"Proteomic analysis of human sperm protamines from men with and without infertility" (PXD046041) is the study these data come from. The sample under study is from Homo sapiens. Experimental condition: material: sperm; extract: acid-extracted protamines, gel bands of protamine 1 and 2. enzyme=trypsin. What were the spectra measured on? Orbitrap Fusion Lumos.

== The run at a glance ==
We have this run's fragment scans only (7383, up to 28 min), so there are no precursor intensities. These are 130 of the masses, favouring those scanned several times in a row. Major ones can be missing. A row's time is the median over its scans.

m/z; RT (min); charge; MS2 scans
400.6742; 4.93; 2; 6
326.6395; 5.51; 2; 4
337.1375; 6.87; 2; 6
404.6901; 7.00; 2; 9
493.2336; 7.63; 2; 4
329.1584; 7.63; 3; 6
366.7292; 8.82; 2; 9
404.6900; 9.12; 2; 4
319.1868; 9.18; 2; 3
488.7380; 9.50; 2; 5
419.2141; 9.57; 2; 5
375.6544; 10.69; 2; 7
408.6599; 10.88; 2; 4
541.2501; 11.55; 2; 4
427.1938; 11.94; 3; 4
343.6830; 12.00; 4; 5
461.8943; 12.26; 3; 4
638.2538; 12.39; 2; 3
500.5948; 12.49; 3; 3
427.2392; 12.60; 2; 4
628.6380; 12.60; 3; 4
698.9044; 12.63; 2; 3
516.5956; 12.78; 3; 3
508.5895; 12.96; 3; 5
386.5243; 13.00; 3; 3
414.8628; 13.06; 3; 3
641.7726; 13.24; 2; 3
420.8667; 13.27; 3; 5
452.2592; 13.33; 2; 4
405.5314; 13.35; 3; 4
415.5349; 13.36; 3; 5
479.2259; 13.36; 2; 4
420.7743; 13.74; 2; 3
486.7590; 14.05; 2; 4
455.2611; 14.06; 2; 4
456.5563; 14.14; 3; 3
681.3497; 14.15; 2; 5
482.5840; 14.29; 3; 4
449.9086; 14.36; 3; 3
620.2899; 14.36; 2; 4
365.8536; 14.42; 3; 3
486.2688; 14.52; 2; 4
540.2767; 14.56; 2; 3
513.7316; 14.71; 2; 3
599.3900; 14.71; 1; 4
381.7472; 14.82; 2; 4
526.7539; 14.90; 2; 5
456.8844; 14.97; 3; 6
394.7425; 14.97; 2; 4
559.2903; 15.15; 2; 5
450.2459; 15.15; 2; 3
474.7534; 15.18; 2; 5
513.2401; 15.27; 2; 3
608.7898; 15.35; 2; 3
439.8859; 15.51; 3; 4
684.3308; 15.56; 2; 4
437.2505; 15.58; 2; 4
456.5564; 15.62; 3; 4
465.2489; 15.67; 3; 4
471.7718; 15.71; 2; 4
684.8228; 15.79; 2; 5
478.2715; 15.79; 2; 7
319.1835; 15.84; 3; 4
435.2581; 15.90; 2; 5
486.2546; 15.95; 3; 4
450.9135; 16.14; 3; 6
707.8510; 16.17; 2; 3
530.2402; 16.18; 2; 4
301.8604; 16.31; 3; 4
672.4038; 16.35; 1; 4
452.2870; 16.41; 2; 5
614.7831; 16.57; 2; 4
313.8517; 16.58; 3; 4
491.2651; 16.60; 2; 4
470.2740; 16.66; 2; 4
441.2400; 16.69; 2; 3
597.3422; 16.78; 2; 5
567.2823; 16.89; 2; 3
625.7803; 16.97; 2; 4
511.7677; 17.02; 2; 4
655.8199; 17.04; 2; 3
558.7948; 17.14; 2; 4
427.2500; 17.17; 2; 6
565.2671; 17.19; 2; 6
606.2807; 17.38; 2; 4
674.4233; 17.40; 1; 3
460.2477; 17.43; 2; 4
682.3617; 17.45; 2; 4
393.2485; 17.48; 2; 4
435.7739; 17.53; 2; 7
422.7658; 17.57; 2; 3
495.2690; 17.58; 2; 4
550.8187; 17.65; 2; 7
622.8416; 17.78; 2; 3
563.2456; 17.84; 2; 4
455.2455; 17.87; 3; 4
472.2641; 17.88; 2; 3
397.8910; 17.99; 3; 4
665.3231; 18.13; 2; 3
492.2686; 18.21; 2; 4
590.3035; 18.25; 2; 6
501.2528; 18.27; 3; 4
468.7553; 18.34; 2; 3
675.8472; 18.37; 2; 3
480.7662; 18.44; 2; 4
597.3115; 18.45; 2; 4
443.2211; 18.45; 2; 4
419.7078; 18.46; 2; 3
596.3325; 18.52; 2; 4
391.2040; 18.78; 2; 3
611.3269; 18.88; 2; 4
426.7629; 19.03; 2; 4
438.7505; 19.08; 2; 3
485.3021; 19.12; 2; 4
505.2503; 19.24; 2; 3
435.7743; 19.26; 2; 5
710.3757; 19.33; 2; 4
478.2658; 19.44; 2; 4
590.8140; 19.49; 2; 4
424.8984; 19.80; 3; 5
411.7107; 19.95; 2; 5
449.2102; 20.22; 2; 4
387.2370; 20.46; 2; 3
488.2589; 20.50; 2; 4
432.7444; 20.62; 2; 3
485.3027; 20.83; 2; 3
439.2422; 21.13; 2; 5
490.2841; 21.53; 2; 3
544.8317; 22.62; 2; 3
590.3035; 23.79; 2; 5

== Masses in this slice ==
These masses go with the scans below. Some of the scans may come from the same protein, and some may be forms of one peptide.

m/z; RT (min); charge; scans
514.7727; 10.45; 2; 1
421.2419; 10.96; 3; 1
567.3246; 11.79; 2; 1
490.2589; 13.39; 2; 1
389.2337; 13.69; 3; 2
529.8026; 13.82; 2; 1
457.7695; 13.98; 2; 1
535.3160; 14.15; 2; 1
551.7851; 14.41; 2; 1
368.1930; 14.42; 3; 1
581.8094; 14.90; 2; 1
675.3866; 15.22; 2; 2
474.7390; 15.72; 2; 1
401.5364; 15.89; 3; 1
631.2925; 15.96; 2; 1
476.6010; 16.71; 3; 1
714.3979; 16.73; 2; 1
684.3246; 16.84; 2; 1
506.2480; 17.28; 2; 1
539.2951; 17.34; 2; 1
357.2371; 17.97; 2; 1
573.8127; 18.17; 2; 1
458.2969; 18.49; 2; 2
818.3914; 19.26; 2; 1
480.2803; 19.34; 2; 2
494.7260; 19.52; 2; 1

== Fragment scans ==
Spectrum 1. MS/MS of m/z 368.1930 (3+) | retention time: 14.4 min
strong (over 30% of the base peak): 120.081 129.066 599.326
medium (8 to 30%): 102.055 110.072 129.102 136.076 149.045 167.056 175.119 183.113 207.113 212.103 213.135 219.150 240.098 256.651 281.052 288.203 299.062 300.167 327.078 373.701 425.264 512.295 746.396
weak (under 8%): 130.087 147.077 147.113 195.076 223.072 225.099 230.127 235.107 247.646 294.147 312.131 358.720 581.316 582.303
Assigned peaks:
- 175.119: y1 +R
- 288.203: y2 +I
- 425.264: y3 +H
- 213.135: y3^2
- 512.295: y4 +S
- 256.651: y4^2
- 599.326: y5 +S
- 300.167: y5^2
- 746.396: y6 +F
- 373.701: y6^2
- 247.646: y4-18^2
- 581.316: y5-18
- 582.303: y5-17
- 240.098: b2-18
- 102.055: a1
- 207.113: internal-FS-28
- 225.099: internal-SH
- 235.107: internal-FS
- 312.131: internal-SSH
- 110.072: imm(H)
- 120.081: imm(F)
Hits:
1. EQVFSSHIR (confidence 99%)
Protein: Piercer of microtubule wall 2 protein (PIERCE2, H3BRN8)

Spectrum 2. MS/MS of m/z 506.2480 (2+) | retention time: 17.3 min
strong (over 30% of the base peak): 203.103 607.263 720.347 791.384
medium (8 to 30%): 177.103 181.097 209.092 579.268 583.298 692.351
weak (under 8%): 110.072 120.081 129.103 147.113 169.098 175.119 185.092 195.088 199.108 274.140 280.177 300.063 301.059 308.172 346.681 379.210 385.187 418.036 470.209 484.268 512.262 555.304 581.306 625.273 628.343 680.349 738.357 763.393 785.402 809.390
Assigned peaks:
- 203.103: y2 +PS
- 274.140: y3 +A
- 581.306: y6 +GHI
- 785.402: y8 +GF
- 625.273: b6
- 738.357: b7 +I
- 809.390: b8 +A
- 185.092: y2-18
- 209.092: b2-18
- 470.209: b5-18
- 607.263: b6-18
- 720.347: b7-18
- 791.384: b8-18
- 199.108: a2
- 169.098: internal-AP
- 195.088: internal-GH
- 308.172: internal-GHI
- 379.210: internal-GHIA
- 110.072: imm(H)
- 120.081: imm(F)
Hits:
1. EPGFGHIAPS (confidence 99%)
Protein: Cilia- and flagella-associated protein 90 (CFAP90, A4QMS7)

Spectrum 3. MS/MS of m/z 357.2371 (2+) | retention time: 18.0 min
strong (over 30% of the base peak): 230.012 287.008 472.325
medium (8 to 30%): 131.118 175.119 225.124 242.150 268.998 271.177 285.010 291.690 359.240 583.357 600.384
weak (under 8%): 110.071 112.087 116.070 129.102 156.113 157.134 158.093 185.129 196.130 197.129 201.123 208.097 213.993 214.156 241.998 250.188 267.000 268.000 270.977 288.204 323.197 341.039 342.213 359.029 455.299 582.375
Assigned peaks:
- 175.119: y1 +R
- 288.204: y2 +L
- 472.325: y4 +AI
- 600.384: y6 +GA
- 242.150: b3 +IGA
- 158.093: y1-17
- 271.177: y2-17
- 455.299: y4-17
- 583.357: y6-17
- 214.156: a3
- 112.087: imm(R-17)
Hits:
1. IGAAILR (confidence 45%)
2. AAVLALR (confidence 15%)
Protein: Olfactory receptor 1B1 (OR1B1, Q8NGR6), if the peptide is right

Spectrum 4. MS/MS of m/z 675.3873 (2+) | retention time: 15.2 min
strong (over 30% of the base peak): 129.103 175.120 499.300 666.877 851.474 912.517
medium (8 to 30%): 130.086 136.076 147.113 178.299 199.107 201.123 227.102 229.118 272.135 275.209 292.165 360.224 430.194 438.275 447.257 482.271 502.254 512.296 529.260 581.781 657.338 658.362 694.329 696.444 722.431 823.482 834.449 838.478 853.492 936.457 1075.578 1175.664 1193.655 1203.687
Assigned peaks:
- 175.120: y1 +R
- 499.300: y4 +PLN
- 838.478: y7 +PIE
- 1193.655: y10 +INQ
- 512.296: b4
- 722.431: b6 +PI
- 851.474: b7 +E
- 1175.664: b10 +PLN
- 272.135: y2-17
- 482.271: y4-17
- 834.449: b7-17
- 823.482: a7
- 666.877: precursor-17^2
Hits:
1. RINQPIEPLNR (confidence 99%)
Protein: Cilia- and flagella-associated protein 90 (CFAP90, A4QMS7)

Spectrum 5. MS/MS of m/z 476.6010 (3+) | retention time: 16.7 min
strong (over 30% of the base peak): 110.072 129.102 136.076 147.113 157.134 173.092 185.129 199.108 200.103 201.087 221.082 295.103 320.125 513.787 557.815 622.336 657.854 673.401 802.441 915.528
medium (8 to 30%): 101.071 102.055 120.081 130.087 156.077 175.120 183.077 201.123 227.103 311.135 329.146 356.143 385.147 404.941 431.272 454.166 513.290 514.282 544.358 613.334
Assigned peaks:
- 147.113: y1 +K
- 431.272: y3 +RQ
- 544.358: y4 +L
- 673.401: y5 +E
- 802.441: y6 +E
- 915.528: y7 +I
- 557.815: y9^2 +AQ
- 622.336: y10^2 +E
- 657.854: y11^2 +A
- 185.129: b2 +LA
- 129.102: y1-18
- 130.087: y1-17
- 513.290: y8-18^2
- 513.787: y8-17^2
- 613.334: y10-18^2
- 157.134: a2
- 173.092: internal-AE-28
- 183.077: internal-AE-18
- 200.103: internal-AQ
- 201.087: internal-AE
- 311.135: internal-EAQ-18
- 329.146: internal-EAQ
- 101.071: imm(Q)
- 102.055: imm(E)
Hits:
1. LAEAQIEELRQK (confidence 99%)
Protein: Diablo IAP-binding mitochondrial protein (DIABLO, Q9NR28)

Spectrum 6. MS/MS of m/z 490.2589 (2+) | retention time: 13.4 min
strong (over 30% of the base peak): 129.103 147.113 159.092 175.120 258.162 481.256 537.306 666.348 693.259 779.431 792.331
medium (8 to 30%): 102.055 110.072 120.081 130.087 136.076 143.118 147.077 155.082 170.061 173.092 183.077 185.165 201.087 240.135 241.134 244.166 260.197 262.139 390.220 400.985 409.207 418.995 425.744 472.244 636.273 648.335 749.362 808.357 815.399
Assigned peaks:
- 147.113: y1 +K
- 262.139: y2 +D
- 409.207: y3 +F
- 537.306: y4 +K
- 666.348: y5 +E
- 779.431: y6 +L
- 390.220: y6^2
- 425.744: y7^2 +A
- 201.087: b2 +EA
- 129.103: y1-18
- 130.087: y1-17
- 648.335: y5-18
- 183.077: b2-18
- 815.399: b7-18
- 102.055: a1
- 173.092: a2
- 481.256: precursor-18^2
- 120.081: imm(F)
Hits:
1. EALEKFDK (confidence 99%)
Protein: Beta-lactoglobulin (LGB, P02754, Bos taurus), a common contaminant

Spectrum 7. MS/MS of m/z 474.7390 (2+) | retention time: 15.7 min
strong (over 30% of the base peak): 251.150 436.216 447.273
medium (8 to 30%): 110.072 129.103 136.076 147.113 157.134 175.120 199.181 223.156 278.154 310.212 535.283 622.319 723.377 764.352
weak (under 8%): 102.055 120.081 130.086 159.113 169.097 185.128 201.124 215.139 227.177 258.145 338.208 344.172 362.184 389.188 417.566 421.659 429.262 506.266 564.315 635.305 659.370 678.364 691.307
Assigned peaks:
- 147.113: y1 +K
- 278.154: y2 +M
- 506.266: y4 +VE
- 635.305: y5 +E
- 764.352: y6 +E
- 185.128: b2 +AL
- 129.103: y1-18
- 130.086: y1-17
- 389.188: y3-18
- 157.134: a2
- 102.055: imm(E)
Hits:
1. ALEEVEMK (confidence 99%)
Protein: Uncharacterized protein C10orf62 (C10orf62, Q5T681)

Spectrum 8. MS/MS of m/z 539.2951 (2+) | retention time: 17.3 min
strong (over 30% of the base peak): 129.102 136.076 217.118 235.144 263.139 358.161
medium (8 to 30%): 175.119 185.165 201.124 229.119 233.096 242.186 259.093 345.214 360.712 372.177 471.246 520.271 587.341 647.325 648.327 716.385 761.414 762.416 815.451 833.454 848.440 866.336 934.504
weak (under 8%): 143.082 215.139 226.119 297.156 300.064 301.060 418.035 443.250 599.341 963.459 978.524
Assigned peaks:
- 217.118: y2 +PT
- 345.214: y3 +K
- 587.341: y5 +EL
- 716.385: y6 +E
- 815.451: y7 +V
- 978.524: y8 +Y
- 263.139: b2 +VY
- 235.144: a2
- 201.124: internal-VE-28
- 229.119: internal-VE
- 242.186: internal-LK
- 259.093: internal-EE
- 358.161: internal-VEE
- 372.177: internal-EEL
- 471.246: internal-VEEL
- 136.076: imm(Y)
Hits:
1. VYVEELKPT (confidence 99%)
Protein: Beta-lactoglobulin (LGB, P02754, Bos taurus), a common contaminant

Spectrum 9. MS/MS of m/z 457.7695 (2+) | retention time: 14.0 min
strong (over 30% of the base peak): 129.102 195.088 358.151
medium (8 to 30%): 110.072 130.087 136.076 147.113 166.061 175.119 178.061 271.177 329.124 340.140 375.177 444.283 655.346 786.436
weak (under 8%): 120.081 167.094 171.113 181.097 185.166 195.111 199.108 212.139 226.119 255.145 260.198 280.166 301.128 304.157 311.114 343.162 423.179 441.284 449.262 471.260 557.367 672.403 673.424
Assigned peaks:
- 147.113: y1 +K
- 260.198: y2 +L
- 444.283: y4 +PS
- 557.367: y5 +I
- 786.436: y7 +ND
- 471.260: b4
- 655.346: b6 +PS
- 129.102: y1-18
- 130.087: y1-17
- 226.119: b2-17
- 449.262: precursor-17^2
- 343.162: internal-NDI
Hits:
1. KNDIPSLK (confidence 99%)
Protein: Cilia- and flagella-associated protein 90 (CFAP90, A4QMS7)

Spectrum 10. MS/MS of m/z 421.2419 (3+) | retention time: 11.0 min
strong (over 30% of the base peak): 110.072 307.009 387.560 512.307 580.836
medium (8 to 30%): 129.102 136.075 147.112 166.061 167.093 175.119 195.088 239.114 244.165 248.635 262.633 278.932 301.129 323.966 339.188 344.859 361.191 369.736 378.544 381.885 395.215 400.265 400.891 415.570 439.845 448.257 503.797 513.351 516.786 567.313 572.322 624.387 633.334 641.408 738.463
Assigned peaks:
- 147.112: y1 +K
- 244.165: y2 +P
- 400.265: y3 +R
- 513.351: y4 +L
- 641.408: y5 +Q
- 738.463: y6 +P
- 369.736: y6^2
- 512.307: y8^2 +RE
- 580.836: y9^2 +H
- 387.560: y9^3
- 239.114: b2 +TH
- 395.215: b3 +R
- 262.633: b4^2 +E
- 129.102: y1-18
- 624.387: y5-17
- 503.797: y8-17^2
- 572.322: y9-17^2
- 415.570: precursor-17^3
- 110.072: imm(H)
Hits:
1. THREPQLRPK (confidence 99%)
Protein: Testis-expressed protein 35 (TEX35, Q5T0J7)

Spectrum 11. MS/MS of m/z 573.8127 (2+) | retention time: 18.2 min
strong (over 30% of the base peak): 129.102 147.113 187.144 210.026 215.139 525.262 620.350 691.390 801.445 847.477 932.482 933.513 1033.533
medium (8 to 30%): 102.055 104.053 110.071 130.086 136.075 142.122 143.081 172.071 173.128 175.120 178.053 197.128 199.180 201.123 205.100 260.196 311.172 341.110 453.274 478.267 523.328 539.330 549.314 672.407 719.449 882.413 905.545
Assigned peaks:
- 147.113: y1 +K
- 260.196: y2 +L
- 672.407: y6
- 801.445: y7 +E
- 932.482: y8 +M
- 1033.533: y9 +T
- 215.139: b2 +IT
- 129.102: y1-18
- 130.086: y1-17
- 197.128: b2-18
- 187.144: a2
- 102.055: imm(E)
- 104.053: imm(M)
Hits:
1. ITMENQGILK (confidence 99%)
Protein: Sperm axonemal maintenance protein CFAP97D1 (CFAP97D1, B2RV13)

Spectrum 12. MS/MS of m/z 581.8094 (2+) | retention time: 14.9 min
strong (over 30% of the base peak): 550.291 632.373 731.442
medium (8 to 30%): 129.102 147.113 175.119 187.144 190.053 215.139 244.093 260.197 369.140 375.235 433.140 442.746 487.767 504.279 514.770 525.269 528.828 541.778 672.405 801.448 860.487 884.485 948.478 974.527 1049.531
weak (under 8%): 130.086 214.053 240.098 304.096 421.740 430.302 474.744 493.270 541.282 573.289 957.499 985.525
Against scan 11, this peptide measures about 15.99 Da heavier. Shared peaks include that scan's b2, y1, y2, y6 and y7. Shifted by that mass: scan 11's y8 to 948.478, y9 to 1049.531.
Assigned peaks:
- 147.113: y1 +K
- 260.197: y2 +L
- 430.302: y4 +GI
- 672.405: y6 +NQ
- 801.448: y7 +E
- 948.478: y8 +M[Oxidation]
- 474.744: y8^2
- 1049.531: y9 +T
- 525.269: y9^2
- 215.139: b2 +IT
- 129.102: y1-18
- 130.086: y1-17
- 884.485: y8-64
- 442.746: y8-64^2
- 493.270: y9-64^2
- 187.144: a2
Hits:
1. ITM[Oxidation]ENQGILK (confidence 99%)
Protein: Sperm axonemal maintenance protein CFAP97D1 (CFAP97D1, B2RV13)

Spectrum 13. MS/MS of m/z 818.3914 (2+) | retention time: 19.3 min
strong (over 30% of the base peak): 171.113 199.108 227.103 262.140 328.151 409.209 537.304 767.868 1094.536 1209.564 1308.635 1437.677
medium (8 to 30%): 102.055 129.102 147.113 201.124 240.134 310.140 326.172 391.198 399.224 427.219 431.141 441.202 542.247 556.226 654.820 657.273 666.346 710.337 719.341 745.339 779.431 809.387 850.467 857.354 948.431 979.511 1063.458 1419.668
Relative to scan 6, this peptide measures about 656.26 Da heavier. Recurring here: that scan's y1, y2, y3, y4, y5 and y6. Moved by the same mass: that scan's b2 to 857.354 (b8 here).
Assigned peaks:
- 147.113: y1 +K
- 262.140: y2 +D
- 409.209: y3 +F
- 537.304: y4 +K
- 666.346: y5 +E
- 779.431: y6 +L
- 850.467: y7 +A
- 979.511: y8 +E
- 1094.536: y9 +D
- 1209.564: y10 +D
- 1308.635: y11 +V
- 654.820: y11^2
- 1437.677: y12 +E
- 719.341: y12^2
- 767.868: y13^2 +P
- 199.108: b2 +TP
- 328.151: b3 +E
- 427.219: b4 +V
- 542.247: b5 +D
- 657.273: b6 +D
- 857.354: b8 +EA
- 745.339: b13^2
- 129.102: y1-18
- 391.198: y3-18
- 1419.668: y12-18
- 710.337: y12-18^2
- 310.140: b3-18
- 171.113: a2
- 399.224: a4
- 809.387: precursor-18^2
- 227.103: internal-PE
- 326.172: internal-PEV
- 431.141: internal-DDEA
- 556.226: internal-PEVDD
- 102.055: imm(E)
Hits:
1. TPEVDDEALEKFDK (confidence 99%)
Protein: Beta-lactoglobulin (LGB, P02754, Bos taurus), a common contaminant

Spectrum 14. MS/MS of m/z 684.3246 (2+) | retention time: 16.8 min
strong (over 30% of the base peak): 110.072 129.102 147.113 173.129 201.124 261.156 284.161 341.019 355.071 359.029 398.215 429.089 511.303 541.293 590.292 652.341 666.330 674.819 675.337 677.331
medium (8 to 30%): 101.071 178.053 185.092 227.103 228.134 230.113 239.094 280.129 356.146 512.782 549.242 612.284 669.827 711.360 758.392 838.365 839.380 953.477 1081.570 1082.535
Assigned peaks: none
Hits: no reliable match

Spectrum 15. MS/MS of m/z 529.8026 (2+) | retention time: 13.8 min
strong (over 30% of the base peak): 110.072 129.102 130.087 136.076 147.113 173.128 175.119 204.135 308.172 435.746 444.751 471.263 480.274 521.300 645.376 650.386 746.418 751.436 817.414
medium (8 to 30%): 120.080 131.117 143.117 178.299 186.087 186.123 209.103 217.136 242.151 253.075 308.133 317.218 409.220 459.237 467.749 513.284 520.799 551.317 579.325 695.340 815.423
Assigned peaks:
- 147.113: y1 +K
- 204.135: y2 +G
- 317.218: y3 +L
- 551.317: y5 +AY
- 650.386: y6 +V
- 751.436: y7 +T
- 444.751: y8^2 +H
- 308.172: b3 +VAH
- 409.220: b4 +T
- 579.325: b6 +VA
- 129.102: y1-18
- 130.087: y1-17
- 186.123: y2-18
- 435.746: y8-18^2
- 471.263: y9-18^2
- 143.117: a2
- 520.799: precursor-18^2
- 209.103: internal-AH
- 110.072: imm(H)
- 136.076: imm(Y)
Hits:
1. VAHTVAYLGK (confidence 99%)
Protein: Prostaglandin E synthase (PTGES, O14684)

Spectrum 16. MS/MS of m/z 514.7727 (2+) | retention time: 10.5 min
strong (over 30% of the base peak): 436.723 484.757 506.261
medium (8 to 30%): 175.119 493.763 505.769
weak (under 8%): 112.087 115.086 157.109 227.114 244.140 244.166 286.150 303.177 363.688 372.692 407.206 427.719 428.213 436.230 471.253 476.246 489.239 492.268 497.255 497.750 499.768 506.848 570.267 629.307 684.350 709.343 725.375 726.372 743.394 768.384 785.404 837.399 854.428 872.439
Assigned peaks:
- 175.119: y1 +R
- 303.177: y2 +Q
- 785.404: y5 +YYR
- 471.253: y6^2 +R
- 244.140: b2 +SR
- 407.206: b3 +Y
- 570.267: b4 +Y
- 726.372: b5 +R
- 363.688: b5^2
- 854.428: b6 +Q
- 427.719: b6^2
- 157.109: y1-18
- 286.150: y2-17
- 768.384: y5-17
- 227.114: b2-17
- 709.343: b5-17
- 837.399: b6-17
- 505.769: precursor-18^2
- 506.261: precursor-17^2
- 112.087: imm(R-17)
Hits:
1. SRYYRQR (confidence 99%)
Protein: Sperm protamine P1 (PRM1, P04553)

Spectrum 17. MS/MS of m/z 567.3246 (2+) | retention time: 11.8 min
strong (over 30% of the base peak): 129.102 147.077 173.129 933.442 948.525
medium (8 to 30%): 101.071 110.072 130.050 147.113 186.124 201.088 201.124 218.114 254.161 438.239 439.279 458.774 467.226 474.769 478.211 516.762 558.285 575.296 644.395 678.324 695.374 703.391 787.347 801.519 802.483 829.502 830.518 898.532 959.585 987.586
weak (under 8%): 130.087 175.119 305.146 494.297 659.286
Assigned peaks:
- 147.077: y1 +Q
- 218.114: y2 +A
- 305.146: y3 +S
- 695.374: y7
- 948.525: y9 +PR
- 474.769: y9^2
- 186.124: b2 +GK
- 439.279: b4 +PR
- 829.502: b8
- 458.774: b9^2 +S
- 987.586: b10 +A
- 494.297: b10^2
- 130.050: y1-17
- 201.088: y2-17
- 898.532: b9-18
- 959.585: a10
- 254.161: internal-PR
- 101.071: imm(Q)
Hits:
1. GKPRPPPVSAQ (confidence 99%)
Protein: Cilia- and flagella-associated protein 90 (CFAP90, A4QMS7)

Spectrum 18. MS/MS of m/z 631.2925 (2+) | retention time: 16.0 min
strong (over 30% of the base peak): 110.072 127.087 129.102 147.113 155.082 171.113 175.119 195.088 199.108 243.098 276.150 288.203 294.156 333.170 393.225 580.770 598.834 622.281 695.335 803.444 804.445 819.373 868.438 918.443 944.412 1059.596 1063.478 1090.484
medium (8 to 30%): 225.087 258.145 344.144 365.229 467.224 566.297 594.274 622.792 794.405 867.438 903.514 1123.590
Assigned peaks: none
Hits: unassigned

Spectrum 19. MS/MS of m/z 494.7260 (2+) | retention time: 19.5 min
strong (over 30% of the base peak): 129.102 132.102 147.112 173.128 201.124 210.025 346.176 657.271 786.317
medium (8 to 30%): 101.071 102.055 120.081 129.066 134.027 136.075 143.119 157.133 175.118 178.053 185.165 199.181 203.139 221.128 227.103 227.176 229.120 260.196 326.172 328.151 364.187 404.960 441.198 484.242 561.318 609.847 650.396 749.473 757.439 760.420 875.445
Compared with scan 13, the neutral mass is about 647.33 Da lighter. Recurring here: scan 13's b3 and b6. Shifted by that mass: scan 13's y6 to 132.102 (y1 here), y7 to 203.139 (y2 here).
Assigned peaks:
- 132.102: y1 +L
- 203.139: y2 +A
- 328.151: b3 +TPE
- 657.271: b6 +VDD
- 786.317: b7 +E
- 102.055: imm(E)
Hits:
1. TPEVDDEAL (confidence 98%)
Protein: Beta-lactoglobulin (LGB, P02754, Bos taurus), a common contaminant

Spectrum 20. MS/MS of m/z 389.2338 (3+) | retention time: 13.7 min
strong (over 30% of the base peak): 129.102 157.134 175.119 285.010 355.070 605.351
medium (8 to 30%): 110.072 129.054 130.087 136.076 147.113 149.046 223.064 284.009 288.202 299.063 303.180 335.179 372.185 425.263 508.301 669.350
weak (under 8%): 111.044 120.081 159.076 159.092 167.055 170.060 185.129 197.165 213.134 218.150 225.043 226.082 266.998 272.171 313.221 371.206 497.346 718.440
Assigned peaks:
- 175.119: y1 +R
- 288.202: y2 +I
- 425.263: y3 +H
- 213.134: y3^2
- 669.350: y5 +PM[Oxidation]
- 335.179: y5^2
- 185.129: b2 +AL
- 313.221: b3 +K
- 497.346: b5 +AL
- 508.301: y4-64
- 605.351: y5-64
- 303.180: y5-64^2
- 718.440: y6-64
- 157.134: a2
- 110.072: imm(H)
Hits:
1. ALKALPM[Oxidation]HIR (confidence 99%)
Protein: Beta-lactoglobulin (LGB, P02754, Bos taurus), a common contaminant

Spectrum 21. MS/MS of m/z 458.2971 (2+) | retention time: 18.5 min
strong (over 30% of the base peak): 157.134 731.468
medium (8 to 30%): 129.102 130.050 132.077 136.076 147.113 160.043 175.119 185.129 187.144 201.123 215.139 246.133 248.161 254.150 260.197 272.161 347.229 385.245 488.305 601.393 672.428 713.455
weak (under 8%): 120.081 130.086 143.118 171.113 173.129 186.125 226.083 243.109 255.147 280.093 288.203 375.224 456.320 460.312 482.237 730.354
Assigned peaks:
- 147.113: y1 +K
- 248.161: y2 +T
- 347.229: y3 +V
- 460.312: y4 +I
- 731.468: y7 +GTL
- 185.129: b2 +AI
- 129.102: y1-18
- 130.086: y1-17
- 713.455: y7-18
- 157.134: a2
- 143.118: internal-IG-28
- 171.113: internal-IG
- 173.129: internal-VT-28
- 187.144: internal-TL-28
- 201.123: internal-VT
- 215.139: internal-TL
- 254.150: internal-IGT-18
- 272.161: internal-IGT
- 385.245: internal-IGTL
Hits:
1. AIGTLIVTK (confidence 99%)
Protein: Protein-glutamine gamma-glutamyltransferase K (TGM1, P22735)

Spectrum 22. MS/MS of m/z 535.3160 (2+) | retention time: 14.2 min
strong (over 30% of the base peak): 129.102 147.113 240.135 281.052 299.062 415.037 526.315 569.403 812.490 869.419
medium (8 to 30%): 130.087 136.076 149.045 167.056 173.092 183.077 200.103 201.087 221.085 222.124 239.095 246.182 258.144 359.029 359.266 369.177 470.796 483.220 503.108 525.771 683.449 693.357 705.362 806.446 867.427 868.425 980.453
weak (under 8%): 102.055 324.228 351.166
Assigned peaks:
- 147.113: y1 +K
- 246.182: y2 +V
- 359.266: y3 +L
- 569.403: y5 +PL
- 683.449: y6 +N
- 812.490: y7 +E
- 470.796: y8^2 +K
- 258.144: b2 +EK
- 129.102: y1-18
- 130.087: y1-17
- 240.135: b2-18
- 369.177: b3-18
- 483.220: b4-18
- 693.357: b6-18
- 806.446: b7-18
- 102.055: a1
- 526.315: precursor-18^2
- 324.228: internal-PLL
Hits:
1. EKENPLLVK (confidence 99%)
Protein: Spermatogenesis-associated protein 32 (SPATA32, Q96LK8)

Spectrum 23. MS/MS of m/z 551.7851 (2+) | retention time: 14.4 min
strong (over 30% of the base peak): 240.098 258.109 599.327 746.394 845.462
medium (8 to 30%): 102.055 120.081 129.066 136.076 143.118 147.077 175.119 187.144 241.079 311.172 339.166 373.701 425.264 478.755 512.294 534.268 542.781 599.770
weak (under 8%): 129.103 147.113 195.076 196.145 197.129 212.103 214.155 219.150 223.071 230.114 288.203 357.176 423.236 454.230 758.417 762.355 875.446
The same neutral mass as scan 1, at another charge and at about the same time. Recurring here: scan 1's y1, y2, y3, y4, y5, y6 and y6^2.
Assigned peaks:
- 175.119: y1 +R
- 288.203: y2 +I
- 425.264: y3 +H
- 512.294: y4 +S
- 599.327: y5 +S
- 746.394: y6 +F
- 373.701: y6^2
- 845.462: y7 +V
- 423.236: y7^2
- 258.109: b2 +EQ
- 357.176: b3 +V
- 478.755: y8-17^2
- 240.098: b2-18
- 241.079: b2-17
- 339.166: b3-18
- 102.055: a1
- 230.114: a2
- 542.781: precursor-18^2
- 120.081: imm(F)
Hits:
1. EQVFSSHIR (confidence 99%)
Protein: Piercer of microtubule wall 2 protein (PIERCE2, H3BRN8)

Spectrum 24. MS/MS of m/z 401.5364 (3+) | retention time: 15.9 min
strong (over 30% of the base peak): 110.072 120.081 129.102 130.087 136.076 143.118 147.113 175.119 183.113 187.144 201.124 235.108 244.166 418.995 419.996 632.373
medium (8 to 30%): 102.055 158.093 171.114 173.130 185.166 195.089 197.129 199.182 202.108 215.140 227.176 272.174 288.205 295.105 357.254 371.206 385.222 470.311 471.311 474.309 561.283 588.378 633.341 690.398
Assigned peaks:
- 147.113: y1 +K
- 371.206: y3 +SH
- 633.341: y5 +YV
- 129.102: y1-18
- 130.087: y1-17
- 201.124: a2
- 110.072: imm(H)
- 120.081: imm(F)
- 136.076: imm(Y)
Hits:
1. LDFGHYVSHK (confidence 90%)
Protein: Sperm axonemal maintenance protein CFAP97D1 (CFAP97D1, B2RV13)

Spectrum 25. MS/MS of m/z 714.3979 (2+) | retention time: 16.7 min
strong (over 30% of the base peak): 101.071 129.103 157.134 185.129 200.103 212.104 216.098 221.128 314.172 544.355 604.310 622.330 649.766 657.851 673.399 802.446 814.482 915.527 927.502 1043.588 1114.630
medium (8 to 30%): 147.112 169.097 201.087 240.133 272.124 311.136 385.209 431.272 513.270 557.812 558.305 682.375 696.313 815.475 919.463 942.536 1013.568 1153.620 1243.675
The same neutral mass as scan 5, at another charge and at about the same time. Recurring here: that scan's y3, y4, y5, y6, y7, y9^2, y10^2 and y11^2.
Assigned peaks:
- 147.112: y1 +K
- 431.272: y3 +RQ
- 544.355: y4 +L
- 673.399: y5 +E
- 802.446: y6 +E
- 915.527: y7 +I
- 1043.588: y8 +Q
- 1114.630: y9 +A
- 557.812: y9^2
- 1243.675: y10 +E
- 622.330: y10^2
- 657.851: y11^2 +A
- 185.129: b2 +LA
- 314.172: b3 +E
- 385.209: b4 +A
- 513.270: b5 +Q
- 1153.620: b10
- 129.103: y1-18
- 157.134: a2
- 200.103: internal-AQ
- 201.087: internal-AE
- 272.124: internal-AEA
- 101.071: imm(Q)
Hits:
1. LAEAQIEELRQK (confidence 99%)
Protein: Diablo IAP-binding mitochondrial protein (DIABLO, Q9NR28)

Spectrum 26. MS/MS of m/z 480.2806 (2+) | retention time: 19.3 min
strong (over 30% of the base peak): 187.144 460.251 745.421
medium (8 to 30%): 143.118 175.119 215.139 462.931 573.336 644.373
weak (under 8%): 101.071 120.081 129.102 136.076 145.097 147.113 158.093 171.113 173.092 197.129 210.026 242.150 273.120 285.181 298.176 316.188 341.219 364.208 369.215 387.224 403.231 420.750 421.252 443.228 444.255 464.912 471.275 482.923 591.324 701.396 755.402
Assigned peaks:
- 175.119: y1 +R
- 403.231: y3 +LD
- 460.251: y4 +G
- 573.336: y5 +L
- 644.373: y6 +A
- 745.421: y7 +T
- 215.139: b2 +TL
- 316.188: b3 +T
- 387.224: b4 +A
- 158.093: y1-17
- 273.120: y2-17
- 443.228: y4-17
- 364.208: y7-18^2
- 420.750: y8-18^2
- 197.129: b2-18
- 298.176: b3-18
- 369.215: b4-18
- 187.144: a2
- 471.275: precursor-18^2
- 143.118: internal-LG-28
- 145.097: internal-TA-28
- 171.113: internal-LG
- 173.092: internal-TA
- 242.150: internal-ALG
- 421.252: y8-18^2 iso1
Hits:
1. TLTALGLDR (confidence 99%)
Protein: Cilia- and flagella-associated protein 45 (CFAP45, Q9UL16)

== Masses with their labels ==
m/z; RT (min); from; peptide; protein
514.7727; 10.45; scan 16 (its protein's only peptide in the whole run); SRYYRQR; PRM1 (rests on one peptide)
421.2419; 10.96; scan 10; THREPQLRPK; TEX35
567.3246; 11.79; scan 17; GKPRPPPVSAQ; CFAP90
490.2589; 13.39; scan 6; EALEKFDK; LGB of Bos taurus, a contaminant
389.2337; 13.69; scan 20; ALKALPM[Oxidation]HIR; LGB of Bos taurus, a contaminant
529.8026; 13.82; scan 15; VAHTVAYLGK; PTGES
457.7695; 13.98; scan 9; KNDIPSLK; CFAP90
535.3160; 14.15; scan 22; EKENPLLVK; SPATA32
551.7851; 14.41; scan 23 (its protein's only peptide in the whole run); EQVFSSHIR; PIERCE2 (rests on one peptide)
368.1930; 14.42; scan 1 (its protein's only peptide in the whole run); EQVFSSHIR; PIERCE2 (rests on one peptide)
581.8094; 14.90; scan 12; ITM[Oxidation]ENQGILK; CFAP97D1
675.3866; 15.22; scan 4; RINQPIEPLNR; CFAP90
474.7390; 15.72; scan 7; ALEEVEMK; C10orf62
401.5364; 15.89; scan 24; LDFGHYVSHK; CFAP97D1
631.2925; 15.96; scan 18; unlabelled; -
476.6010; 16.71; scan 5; LAEAQIEELRQK; DIABLO
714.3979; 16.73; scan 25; LAEAQIEELRQK; DIABLO
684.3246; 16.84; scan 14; unlabelled; -
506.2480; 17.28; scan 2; EPGFGHIAPS; CFAP90
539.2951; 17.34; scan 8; VYVEELKPT; LGB of Bos taurus, a contaminant
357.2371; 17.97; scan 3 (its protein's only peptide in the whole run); IGAAILR (only a guess); OR1B1, if the peptide is right (rests on one peptide)
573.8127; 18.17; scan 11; ITMENQGILK; CFAP97D1
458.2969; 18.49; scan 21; AIGTLIVTK; TGM1
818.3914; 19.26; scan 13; TPEVDDEALEKFDK; LGB of Bos taurus, a contaminant
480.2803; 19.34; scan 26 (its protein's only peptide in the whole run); TLTALGLDR; CFAP45 (rests on one peptide)
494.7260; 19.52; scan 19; TPEVDDEAL; LGB of Bos taurus, a contaminant

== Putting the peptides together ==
- Scans 2, 4, 9 and 17: 4 peptides of Cilia- and flagella-associated protein 90 (CFAP90, A4QMS7). These scans cover residues 15-25, 105-115 and 130-147 of its 147 residues.
- Scans 6, 8, 13, 19 and 20: 5 peptides of Beta-lactoglobulin (LGB, P02754, Bos taurus), a common contaminant. These scans cover residues 57-65 and 141-164 of its 178 residues.
- Scans 11, 12 and 24: 2 peptides of Sperm axonemal maintenance protein CFAP97D1 (CFAP97D1, B2RV13). These scans cover residues 27-36 and 118-127 of its 164 residues.